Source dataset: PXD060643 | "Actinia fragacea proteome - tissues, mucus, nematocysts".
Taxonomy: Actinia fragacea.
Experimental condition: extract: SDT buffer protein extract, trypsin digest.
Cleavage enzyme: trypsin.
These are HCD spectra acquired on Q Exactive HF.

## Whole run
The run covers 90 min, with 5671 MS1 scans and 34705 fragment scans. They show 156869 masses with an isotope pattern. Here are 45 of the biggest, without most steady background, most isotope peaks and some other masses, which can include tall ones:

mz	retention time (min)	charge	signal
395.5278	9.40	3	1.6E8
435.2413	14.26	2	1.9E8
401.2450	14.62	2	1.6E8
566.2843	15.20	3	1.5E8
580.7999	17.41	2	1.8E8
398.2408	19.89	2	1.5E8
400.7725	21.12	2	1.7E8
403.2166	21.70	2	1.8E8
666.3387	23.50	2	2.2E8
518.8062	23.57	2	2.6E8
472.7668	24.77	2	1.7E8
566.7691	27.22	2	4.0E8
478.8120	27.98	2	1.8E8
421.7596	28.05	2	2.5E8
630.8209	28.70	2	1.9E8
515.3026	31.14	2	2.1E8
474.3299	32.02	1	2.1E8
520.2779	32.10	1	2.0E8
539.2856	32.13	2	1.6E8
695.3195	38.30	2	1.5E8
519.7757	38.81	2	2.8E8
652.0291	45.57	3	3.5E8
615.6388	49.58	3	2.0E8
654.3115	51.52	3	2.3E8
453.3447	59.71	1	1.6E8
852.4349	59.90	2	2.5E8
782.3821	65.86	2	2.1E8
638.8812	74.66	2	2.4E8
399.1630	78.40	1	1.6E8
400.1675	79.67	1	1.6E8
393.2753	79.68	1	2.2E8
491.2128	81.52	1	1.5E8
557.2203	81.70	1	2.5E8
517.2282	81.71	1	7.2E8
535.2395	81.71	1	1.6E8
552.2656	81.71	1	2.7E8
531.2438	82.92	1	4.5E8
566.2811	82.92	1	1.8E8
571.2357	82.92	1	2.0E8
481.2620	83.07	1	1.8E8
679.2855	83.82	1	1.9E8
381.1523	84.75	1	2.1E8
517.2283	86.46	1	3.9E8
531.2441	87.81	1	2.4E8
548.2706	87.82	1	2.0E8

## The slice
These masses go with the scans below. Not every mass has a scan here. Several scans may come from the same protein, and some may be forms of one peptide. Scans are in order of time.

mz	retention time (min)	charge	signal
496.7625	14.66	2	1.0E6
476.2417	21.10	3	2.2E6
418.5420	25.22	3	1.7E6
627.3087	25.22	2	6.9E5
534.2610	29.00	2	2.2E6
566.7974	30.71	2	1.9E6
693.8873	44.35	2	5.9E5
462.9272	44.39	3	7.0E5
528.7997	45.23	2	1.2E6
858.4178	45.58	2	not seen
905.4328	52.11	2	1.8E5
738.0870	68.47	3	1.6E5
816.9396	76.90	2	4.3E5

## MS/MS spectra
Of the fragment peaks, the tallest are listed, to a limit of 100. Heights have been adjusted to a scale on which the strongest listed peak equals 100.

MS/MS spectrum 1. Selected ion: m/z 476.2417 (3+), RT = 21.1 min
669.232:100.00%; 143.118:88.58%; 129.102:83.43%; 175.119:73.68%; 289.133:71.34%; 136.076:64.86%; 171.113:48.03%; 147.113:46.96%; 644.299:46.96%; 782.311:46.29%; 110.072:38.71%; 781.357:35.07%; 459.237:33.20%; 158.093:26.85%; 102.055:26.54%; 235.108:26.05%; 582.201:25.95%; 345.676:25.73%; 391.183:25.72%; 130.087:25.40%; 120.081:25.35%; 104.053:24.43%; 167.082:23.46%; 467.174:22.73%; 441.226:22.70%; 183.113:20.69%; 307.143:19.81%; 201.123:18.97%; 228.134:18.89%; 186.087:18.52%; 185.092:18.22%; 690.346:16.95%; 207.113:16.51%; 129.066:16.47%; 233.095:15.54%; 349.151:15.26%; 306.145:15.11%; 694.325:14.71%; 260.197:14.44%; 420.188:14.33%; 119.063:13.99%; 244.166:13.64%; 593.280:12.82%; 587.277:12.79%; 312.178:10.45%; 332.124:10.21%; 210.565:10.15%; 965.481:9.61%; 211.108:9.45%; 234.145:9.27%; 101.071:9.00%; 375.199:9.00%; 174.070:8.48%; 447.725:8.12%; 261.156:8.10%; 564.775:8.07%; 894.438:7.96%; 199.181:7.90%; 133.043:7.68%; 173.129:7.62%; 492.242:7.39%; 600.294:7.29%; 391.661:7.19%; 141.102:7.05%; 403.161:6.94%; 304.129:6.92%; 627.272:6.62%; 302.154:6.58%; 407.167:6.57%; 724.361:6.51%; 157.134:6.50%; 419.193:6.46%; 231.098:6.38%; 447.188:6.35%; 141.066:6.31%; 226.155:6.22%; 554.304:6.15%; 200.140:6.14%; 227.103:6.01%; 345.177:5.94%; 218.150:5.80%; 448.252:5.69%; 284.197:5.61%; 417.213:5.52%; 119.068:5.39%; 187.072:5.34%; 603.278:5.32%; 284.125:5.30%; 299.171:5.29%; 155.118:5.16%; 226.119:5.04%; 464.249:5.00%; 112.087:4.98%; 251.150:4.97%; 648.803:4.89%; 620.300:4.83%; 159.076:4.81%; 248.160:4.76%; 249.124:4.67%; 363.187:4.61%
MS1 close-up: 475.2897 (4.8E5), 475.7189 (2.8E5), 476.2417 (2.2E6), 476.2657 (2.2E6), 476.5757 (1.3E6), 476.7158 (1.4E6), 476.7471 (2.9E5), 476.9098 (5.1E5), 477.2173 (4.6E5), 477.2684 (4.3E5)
First choice: INAYAIHGPDNNK
Chance of being right: 0.99
From: Uncharacterized protein LOC116292208 isoform X1 (LOC116292208, A0A6P8HRL9, Actinia tenebrosa)
Assigned peaks:
y1	147.113
y2	261.156
y3	375.199
y5	587.277
y6	644.299
y7	781.357
y7 2+	391.183
y8	894.438
y8 2+	447.725
y9	965.481
y10 2+	564.775
y11 2+	600.294
b2	228.134
b3	299.171
y1-H2O	129.102
y1-NH3	130.087
y6-NH3	627.272
y12-NH3 2+	648.803
b2-NH3	211.108
a2	200.140
internal AYA	306.145
internal NAY	349.151
internal HGPD	407.167
internal NAYA	420.188
imm(H)	110.072
imm(Y)	136.076

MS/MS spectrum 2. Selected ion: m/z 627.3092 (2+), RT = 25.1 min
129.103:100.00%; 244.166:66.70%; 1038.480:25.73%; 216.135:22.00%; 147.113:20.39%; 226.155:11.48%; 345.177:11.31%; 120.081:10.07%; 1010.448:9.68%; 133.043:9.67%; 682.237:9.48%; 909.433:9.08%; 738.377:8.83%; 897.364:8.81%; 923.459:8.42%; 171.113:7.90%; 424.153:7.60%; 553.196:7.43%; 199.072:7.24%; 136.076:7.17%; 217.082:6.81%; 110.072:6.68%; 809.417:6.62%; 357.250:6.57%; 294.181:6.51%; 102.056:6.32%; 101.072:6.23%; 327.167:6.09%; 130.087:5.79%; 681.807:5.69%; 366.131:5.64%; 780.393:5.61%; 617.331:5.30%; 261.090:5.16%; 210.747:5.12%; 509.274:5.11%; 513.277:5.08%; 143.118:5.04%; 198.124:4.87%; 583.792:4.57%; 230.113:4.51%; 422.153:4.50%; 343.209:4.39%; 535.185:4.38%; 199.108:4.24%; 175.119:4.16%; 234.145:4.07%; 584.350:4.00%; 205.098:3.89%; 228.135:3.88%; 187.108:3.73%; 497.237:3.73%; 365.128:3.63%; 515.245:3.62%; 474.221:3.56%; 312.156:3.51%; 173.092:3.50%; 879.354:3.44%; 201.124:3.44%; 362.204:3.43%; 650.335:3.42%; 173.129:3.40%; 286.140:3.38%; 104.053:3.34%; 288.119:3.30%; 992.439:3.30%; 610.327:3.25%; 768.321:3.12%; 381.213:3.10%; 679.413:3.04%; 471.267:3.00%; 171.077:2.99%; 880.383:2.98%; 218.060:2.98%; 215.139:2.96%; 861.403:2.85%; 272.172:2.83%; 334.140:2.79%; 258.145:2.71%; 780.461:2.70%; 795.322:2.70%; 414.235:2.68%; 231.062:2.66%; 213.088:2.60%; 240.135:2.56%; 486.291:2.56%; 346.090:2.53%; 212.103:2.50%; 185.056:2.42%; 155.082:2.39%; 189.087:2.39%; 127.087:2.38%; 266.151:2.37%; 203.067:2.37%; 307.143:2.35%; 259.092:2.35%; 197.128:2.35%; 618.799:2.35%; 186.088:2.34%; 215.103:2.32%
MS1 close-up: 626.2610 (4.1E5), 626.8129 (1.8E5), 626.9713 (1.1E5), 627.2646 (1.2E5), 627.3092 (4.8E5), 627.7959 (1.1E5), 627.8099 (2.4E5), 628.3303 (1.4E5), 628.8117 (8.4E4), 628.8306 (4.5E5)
First choice: ESINATQFQSK via the M+1 peak
Chance of being right: 0.90
From: Sorting nexin-4-like (LOC116301336, A0A6P8II71, Actinia tenebrosa)
Assigned peaks:
y1	147.113
y2	234.145
y3	362.204
y4	509.274
y6	738.377
y7	809.417
y8	923.459
b2	217.082
b5	515.245
y1-H2O	129.103
y1-NH3	130.087
y2-H2O	216.135
y3-NH3	345.177
b2-H2O	199.072
b3-H2O	312.156
b5-H2O	497.237
a1	102.056
a2	189.087
imm(Q)	101.072
imm(F)	120.081

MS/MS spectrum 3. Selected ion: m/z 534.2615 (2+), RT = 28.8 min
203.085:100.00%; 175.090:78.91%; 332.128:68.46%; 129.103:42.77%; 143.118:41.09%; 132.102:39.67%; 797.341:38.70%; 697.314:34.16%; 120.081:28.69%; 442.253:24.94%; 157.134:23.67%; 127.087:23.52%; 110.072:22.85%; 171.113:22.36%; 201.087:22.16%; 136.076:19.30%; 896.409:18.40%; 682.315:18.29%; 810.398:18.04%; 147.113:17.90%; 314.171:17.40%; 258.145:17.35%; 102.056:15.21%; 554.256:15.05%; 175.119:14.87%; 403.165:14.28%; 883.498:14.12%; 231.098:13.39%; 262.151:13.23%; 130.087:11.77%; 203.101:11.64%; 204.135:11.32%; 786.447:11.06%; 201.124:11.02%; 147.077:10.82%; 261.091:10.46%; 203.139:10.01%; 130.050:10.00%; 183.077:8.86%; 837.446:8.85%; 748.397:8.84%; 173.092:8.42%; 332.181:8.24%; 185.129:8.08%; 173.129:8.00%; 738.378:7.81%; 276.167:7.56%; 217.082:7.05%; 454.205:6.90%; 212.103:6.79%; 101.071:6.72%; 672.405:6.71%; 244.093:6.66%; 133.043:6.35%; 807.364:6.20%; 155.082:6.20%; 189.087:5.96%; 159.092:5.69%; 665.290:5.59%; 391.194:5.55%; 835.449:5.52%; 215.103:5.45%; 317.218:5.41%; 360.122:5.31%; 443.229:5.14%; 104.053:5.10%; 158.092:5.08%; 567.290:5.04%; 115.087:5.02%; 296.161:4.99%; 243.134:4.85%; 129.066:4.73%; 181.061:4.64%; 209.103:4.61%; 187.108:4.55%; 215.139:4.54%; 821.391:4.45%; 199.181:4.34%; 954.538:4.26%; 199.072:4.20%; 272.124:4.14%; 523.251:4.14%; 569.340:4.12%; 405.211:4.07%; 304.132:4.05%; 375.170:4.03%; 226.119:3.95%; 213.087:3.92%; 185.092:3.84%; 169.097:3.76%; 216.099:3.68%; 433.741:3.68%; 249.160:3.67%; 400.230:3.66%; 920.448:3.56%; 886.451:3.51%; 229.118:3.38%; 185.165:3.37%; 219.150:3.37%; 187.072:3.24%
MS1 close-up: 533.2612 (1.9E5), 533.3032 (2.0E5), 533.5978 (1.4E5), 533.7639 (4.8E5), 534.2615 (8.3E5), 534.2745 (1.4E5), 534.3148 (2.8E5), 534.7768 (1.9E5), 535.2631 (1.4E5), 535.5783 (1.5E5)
First choice: GLVDQYESR via the M+1 peak
Chance of being right: 0.99
From: Alpha-taxilin-like (LOC116286953, A0A6P8GYW7, Actinia tenebrosa)
Assigned peaks:
y1	175.119
y2	262.151
y3	391.194
y4	554.256
y5	682.315
y6	797.341
y7	896.409
b2	171.113
y1-NH3	158.092
y5-NH3	665.290
a2	143.118
imm(Q)	101.071
imm(E)	102.056
imm(Y)	136.076

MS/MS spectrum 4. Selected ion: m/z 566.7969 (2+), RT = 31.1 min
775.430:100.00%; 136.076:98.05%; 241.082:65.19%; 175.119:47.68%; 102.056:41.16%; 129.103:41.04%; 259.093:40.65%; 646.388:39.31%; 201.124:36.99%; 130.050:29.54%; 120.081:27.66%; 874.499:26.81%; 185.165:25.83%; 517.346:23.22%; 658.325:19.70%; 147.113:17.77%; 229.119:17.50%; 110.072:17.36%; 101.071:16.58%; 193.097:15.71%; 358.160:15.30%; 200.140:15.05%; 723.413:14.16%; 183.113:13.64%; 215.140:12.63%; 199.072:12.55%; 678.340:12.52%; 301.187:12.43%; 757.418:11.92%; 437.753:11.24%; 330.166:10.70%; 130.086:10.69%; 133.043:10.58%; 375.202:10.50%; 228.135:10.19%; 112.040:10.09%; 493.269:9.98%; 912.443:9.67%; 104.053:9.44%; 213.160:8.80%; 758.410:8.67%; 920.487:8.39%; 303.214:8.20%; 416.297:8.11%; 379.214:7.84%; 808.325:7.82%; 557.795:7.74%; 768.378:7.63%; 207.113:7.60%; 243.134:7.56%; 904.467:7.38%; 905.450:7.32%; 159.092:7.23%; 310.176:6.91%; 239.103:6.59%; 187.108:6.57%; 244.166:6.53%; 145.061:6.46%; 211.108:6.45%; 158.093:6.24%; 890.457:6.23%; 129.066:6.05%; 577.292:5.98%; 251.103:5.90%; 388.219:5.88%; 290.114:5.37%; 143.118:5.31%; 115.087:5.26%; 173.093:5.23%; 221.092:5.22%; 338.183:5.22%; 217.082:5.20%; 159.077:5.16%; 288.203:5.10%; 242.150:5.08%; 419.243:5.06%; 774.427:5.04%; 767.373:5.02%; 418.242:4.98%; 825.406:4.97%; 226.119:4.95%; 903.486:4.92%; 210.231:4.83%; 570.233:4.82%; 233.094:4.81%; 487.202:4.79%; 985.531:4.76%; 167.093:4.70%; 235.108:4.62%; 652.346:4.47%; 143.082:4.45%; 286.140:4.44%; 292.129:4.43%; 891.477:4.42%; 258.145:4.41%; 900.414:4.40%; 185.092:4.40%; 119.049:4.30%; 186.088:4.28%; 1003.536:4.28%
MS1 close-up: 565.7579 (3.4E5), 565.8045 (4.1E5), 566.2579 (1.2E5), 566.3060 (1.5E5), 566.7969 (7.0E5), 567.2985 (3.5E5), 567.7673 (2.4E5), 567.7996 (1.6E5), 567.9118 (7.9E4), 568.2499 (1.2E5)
First choice: [Acetyl]-SEVEETLKR
Chance of being right: 0.99
From: Dynein light chain roadblock (LOC116296897, A0A6P8I744, Actinia tenebrosa)
Assigned peaks:
y1	175.119
y2	303.214
y3	416.297
y4	517.346
y5	646.388
y6	775.430
y6 2+	388.219
y7	874.499
y7 2+	437.753
y8	1003.536
b1	130.050
b2	259.093
b3	358.160
b4	487.202
y1-NH3	158.093
y6-H2O	757.418
y6-NH3	758.410
y6-H2O 2+	379.214
y8-H2O	985.531
y8-H2O 2+	493.269
b2-H2O	241.082
a1	102.056
a3	330.166
parent-H2O 2+	557.795
internal EV-CO	201.124
internal EV-H2O	211.108
internal TL	215.140
internal EV	229.119

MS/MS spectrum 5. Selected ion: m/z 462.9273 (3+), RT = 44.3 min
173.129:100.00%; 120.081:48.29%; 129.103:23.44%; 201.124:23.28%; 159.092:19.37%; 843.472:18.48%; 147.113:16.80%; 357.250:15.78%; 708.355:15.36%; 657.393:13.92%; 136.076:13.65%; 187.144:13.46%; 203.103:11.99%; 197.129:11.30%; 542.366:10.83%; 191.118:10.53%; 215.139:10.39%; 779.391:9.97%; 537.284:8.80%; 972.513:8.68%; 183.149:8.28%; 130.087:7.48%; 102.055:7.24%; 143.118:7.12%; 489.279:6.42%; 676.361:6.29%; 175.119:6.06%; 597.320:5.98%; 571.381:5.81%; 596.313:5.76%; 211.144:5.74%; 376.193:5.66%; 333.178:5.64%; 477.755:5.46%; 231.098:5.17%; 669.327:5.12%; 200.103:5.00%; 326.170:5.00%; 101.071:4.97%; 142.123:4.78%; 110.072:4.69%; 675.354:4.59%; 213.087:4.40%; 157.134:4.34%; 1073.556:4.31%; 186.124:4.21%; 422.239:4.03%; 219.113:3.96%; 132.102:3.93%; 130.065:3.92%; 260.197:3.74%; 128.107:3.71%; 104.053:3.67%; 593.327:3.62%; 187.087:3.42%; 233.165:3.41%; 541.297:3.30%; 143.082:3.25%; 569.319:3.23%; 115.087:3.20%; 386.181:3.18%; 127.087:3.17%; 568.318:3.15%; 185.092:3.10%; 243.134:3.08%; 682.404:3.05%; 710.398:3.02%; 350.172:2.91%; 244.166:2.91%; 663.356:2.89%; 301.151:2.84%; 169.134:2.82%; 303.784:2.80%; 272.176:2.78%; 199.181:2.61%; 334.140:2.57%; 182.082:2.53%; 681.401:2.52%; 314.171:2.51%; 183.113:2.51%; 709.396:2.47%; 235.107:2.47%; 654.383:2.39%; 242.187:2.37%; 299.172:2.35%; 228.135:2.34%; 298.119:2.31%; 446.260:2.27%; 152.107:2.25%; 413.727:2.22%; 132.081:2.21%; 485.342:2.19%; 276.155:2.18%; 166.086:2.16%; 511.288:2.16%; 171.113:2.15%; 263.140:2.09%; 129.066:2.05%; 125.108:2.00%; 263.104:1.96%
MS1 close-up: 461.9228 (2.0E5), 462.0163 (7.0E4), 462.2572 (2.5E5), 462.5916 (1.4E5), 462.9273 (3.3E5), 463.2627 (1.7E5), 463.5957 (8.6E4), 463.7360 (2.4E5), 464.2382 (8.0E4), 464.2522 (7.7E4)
First choice: SILTEWDGKPIK
Chance of being right: 0.99
From: Uncharacterized protein LOC116292208 isoform X1 (LOC116292208, A0A6P8HRL9, Actinia tenebrosa)
Assigned peaks:
y1	147.113
y2	260.197
y3	357.250
y4	485.342
y5	542.366
y6	657.393
y7	843.472
y7 2+	422.239
y8	972.513
y9	1073.556
y9 2+	537.284
b2	201.124
y1-H2O	129.103
y1-NH3	130.087
y2-H2O	242.187
y7-NH3 2+	413.727
y8-H2O 2+	477.755
b2-H2O	183.113
a2	173.129
internal DGK	301.151
imm(E)	102.055
imm(W)	159.092

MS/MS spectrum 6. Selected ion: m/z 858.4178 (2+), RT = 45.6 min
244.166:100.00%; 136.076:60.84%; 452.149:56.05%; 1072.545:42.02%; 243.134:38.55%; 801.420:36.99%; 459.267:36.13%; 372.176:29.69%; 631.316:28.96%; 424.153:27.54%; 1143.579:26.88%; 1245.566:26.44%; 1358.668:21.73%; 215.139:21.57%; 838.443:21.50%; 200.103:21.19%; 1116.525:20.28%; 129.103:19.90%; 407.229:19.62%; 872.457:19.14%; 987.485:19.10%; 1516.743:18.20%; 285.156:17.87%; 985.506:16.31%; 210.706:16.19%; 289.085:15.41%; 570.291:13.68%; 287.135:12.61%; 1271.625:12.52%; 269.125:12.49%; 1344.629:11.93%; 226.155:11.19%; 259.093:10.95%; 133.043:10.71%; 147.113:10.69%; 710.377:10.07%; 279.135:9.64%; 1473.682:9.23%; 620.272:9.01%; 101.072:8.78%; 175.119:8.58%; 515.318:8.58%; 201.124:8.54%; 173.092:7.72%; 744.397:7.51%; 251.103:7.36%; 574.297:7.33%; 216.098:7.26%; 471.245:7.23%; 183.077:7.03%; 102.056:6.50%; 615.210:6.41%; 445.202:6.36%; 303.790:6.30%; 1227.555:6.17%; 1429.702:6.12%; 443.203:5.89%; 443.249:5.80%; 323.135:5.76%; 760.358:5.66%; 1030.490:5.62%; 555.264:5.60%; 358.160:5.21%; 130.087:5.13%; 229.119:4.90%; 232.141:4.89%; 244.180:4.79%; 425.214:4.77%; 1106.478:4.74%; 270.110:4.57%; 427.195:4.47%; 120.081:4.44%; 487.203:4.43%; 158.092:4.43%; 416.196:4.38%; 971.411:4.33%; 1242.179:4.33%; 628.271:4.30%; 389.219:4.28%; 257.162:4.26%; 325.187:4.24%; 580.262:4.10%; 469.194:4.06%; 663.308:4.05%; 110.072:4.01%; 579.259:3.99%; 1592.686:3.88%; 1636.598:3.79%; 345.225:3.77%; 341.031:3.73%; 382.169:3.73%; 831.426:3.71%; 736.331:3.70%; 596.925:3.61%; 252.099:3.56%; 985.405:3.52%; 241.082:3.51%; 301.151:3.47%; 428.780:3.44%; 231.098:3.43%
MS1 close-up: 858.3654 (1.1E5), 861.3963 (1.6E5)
First choice: AQSASQASFGATLASYR
Chance of being right: 0.90
Assigned peaks:
y1	175.119
y3	425.214
y6	710.377
y8	838.443
y9	985.506
y10	1072.545
y11	1143.579
y12	1271.625
y13	1358.668
y14	1429.702
y15	1516.743
b2	200.103
b3	287.135
b5	445.202
y1-NH3	158.092
b2-NH3	183.077
b3-H2O	269.125
b3-NH3	270.110
b5-H2O	427.195
imm(Q)	101.072
imm(F)	120.081
imm(Y)	136.076

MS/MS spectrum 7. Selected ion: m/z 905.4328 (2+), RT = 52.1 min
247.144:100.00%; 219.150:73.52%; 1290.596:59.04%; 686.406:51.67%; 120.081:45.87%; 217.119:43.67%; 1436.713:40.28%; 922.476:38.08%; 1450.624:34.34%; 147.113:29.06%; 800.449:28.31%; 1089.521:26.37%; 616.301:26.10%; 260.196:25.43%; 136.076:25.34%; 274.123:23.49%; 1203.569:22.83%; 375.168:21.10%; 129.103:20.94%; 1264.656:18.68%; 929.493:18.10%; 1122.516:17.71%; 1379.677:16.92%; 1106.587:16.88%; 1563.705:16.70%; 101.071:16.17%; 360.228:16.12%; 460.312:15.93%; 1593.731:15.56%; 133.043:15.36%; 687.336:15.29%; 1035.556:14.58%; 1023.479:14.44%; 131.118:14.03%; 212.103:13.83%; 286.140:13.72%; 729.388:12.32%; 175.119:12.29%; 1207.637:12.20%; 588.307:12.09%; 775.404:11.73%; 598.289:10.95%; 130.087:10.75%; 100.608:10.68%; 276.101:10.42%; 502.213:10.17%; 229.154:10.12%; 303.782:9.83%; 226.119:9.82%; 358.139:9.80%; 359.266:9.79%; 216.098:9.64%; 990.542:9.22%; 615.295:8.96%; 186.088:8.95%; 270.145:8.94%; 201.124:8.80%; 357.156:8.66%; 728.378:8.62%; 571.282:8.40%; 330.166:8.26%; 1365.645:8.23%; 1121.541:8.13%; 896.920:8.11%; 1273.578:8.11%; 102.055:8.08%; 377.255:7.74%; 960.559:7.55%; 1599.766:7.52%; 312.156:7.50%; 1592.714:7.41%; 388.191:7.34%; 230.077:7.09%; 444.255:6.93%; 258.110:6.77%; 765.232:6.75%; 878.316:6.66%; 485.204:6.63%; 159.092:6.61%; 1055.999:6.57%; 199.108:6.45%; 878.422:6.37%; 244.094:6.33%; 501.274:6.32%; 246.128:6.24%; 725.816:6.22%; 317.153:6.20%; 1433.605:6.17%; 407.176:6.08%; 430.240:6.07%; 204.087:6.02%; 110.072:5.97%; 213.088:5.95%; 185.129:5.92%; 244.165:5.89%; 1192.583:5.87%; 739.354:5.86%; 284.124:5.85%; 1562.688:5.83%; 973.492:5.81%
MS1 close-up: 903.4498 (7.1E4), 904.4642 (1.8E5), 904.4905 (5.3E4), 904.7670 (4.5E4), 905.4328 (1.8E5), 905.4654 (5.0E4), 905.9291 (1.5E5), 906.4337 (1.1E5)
First choice: FVLC[Carbamidomethyl]SNC[Carbamidomethyl]ENPETVLK
Chance of being right: 0.99
From: Eukaryotic translation initiation factor 5 (LOC116294379, A0A6P8HRS7, Actinia tenebrosa)
Assigned peaks:
y1	147.113
y2	260.196
y3	359.266
y4	460.312
y6	686.406
y7	800.449
y8	929.493
y9	1089.521
y10	1203.569
y11	1290.596
y12	1450.624
y12 2+	725.816
y13	1563.705
b2	247.144
b3	360.228
y1-H2O	129.103
y1-NH3	130.087
y11-NH3	1273.578
a2	219.150
parent-NH3 2+	896.920
internal TV	201.124
internal NP	212.103
internal EN-CO	216.098
internal EN	244.094
internal LC[Carbamidomethyl]-CO	246.128
internal LC[Carbamidomethyl]	274.123
internal ETV-H2O	312.156
internal ETV	330.166
imm(E)	102.055
imm(F)	120.081
imm(C(cam))	133.043

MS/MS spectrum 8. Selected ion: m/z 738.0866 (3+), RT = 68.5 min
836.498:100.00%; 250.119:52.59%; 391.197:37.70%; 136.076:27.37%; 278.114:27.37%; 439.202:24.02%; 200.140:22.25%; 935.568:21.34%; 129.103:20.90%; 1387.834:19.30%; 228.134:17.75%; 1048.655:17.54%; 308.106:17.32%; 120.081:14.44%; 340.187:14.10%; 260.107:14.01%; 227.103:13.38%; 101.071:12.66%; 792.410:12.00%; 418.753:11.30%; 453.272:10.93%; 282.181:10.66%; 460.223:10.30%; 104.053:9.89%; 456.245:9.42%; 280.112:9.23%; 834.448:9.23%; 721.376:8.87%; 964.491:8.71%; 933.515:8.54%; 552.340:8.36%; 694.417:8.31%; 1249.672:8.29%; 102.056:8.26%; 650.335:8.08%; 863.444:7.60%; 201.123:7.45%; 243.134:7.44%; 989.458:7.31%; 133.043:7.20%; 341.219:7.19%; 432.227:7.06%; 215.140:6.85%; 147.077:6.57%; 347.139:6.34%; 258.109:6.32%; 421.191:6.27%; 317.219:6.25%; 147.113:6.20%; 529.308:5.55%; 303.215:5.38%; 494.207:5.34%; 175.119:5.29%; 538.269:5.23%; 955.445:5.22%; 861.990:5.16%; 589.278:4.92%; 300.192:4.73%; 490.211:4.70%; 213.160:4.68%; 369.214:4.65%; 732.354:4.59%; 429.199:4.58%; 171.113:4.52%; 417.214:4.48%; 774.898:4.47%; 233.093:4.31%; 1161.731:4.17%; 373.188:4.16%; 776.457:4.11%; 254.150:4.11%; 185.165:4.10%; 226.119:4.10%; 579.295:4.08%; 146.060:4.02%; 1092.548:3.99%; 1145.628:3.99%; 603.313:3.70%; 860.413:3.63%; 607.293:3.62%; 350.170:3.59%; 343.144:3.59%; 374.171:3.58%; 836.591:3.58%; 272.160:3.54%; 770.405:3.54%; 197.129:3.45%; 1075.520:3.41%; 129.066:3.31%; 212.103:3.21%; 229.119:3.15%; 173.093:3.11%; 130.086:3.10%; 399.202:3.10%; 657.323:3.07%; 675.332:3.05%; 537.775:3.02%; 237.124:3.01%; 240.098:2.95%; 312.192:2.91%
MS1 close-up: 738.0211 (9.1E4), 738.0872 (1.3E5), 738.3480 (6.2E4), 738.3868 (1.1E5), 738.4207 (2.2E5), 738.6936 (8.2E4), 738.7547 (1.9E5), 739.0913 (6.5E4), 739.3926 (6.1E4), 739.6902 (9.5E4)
First choice: NYLVATYPEIIVPPLPEKR
Chance of being right: 0.99
From: Sorting nexin-4-like (LOC116301336, A0A6P8II71, Actinia tenebrosa)
Assigned peaks:
y1	175.119
y2	303.215
y4	529.308
y7	836.498
y7 2+	418.753
y8	935.568
y9	1048.655
y10	1161.731
y12	1387.834
y12 2+	694.417
y15 2+	861.990
b2	278.114
b3	391.197
b2-H2O	260.107
b3-H2O	373.188
b3-NH3	374.171
a2	250.119
internal VAT-H2O	254.150
internal VAT	272.160
internal PEI	340.187
internal PEII	453.272
internal PEIIV	552.340
imm(E)	102.056
imm(Y)	136.076

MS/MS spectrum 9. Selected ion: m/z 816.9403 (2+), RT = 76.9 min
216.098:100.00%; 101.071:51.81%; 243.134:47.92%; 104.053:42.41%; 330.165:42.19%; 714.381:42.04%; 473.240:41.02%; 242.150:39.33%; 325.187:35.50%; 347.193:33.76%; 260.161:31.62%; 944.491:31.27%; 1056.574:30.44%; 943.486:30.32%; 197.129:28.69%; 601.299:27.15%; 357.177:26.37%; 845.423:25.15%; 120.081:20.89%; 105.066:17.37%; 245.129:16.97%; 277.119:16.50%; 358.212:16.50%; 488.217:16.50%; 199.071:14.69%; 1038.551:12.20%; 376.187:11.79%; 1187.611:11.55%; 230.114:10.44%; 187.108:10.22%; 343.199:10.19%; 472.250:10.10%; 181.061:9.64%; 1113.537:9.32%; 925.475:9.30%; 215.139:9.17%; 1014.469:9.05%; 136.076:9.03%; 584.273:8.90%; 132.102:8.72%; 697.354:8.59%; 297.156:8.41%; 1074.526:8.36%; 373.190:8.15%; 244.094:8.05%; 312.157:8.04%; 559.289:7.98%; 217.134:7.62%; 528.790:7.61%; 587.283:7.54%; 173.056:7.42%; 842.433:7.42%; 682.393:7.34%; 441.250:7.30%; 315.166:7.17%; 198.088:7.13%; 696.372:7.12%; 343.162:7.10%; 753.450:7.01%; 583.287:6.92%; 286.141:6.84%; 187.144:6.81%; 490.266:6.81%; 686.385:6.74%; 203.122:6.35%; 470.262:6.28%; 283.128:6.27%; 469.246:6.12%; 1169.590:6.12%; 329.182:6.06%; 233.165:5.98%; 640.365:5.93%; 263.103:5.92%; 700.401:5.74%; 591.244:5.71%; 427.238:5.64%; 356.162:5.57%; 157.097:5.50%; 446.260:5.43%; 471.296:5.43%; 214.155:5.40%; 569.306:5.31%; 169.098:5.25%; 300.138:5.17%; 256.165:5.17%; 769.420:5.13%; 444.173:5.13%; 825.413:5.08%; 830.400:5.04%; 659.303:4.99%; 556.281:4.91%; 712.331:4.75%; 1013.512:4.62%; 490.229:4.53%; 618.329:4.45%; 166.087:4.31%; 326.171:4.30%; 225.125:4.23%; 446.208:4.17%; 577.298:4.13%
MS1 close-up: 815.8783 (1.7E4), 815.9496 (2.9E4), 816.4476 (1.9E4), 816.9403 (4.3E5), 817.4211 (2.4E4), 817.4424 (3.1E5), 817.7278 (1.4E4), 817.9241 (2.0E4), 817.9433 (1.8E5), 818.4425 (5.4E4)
First choice: no confident match

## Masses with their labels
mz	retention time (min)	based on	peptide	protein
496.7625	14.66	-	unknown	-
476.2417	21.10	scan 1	INAYAIHGPDNNK	Uncharacterized protein LOC116292208 isoform X1 (A0A6P8HRL9)
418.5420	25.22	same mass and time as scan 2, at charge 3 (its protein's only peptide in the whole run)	ESINATQFQSK via the M+1 peak	Sorting nexin-4-like (A0A6P8II71) (rests on one peptide)
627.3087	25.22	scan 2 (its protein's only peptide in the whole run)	ESINATQFQSK via the M+1 peak	Sorting nexin-4-like (A0A6P8II71) (rests on one peptide)
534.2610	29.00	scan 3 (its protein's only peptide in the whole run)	GLVDQYESR via the M+1 peak	Alpha-taxilin-like (A0A6P8GYW7) (rests on one peptide)
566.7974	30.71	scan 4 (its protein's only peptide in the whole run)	[Acetyl]-SEVEETLKR	Dynein light chain roadblock (A0A6P8I744) (rests on one peptide)
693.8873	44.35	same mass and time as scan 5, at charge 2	SILTEWDGKPIK	Uncharacterized protein LOC116292208 isoform X1 (A0A6P8HRL9)
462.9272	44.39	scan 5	SILTEWDGKPIK	Uncharacterized protein LOC116292208 isoform X1 (A0A6P8HRL9)
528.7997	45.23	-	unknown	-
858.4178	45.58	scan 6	AQSASQASFGATLASYR	-
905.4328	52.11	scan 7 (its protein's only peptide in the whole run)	FVLC[Carbamidomethyl]SNC[Carbamidomethyl]ENPETVLK	Eukaryotic translation initiation factor 5 (A0A6P8HRS7) (rests on one peptide)
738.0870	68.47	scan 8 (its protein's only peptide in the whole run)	NYLVATYPEIIVPPLPEKR	Sorting nexin-4-like (A0A6P8II71) (rests on one peptide)
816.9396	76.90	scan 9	unknown	-

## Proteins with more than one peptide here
- Scans 1 and 5: 2 peptides of Uncharacterized protein LOC116292208 isoform X1 (LOC116292208, A0A6P8HRL9, Actinia tenebrosa). These scans cover residues 783-794 and 913-925 of its 972 residues.
- Scans 2 and 8: 2 peptides of Sorting nexin-4-like (LOC116301336, A0A6P8II71, Actinia tenebrosa). These scans cover residues 81-99 and 153-163 of its 426 residues.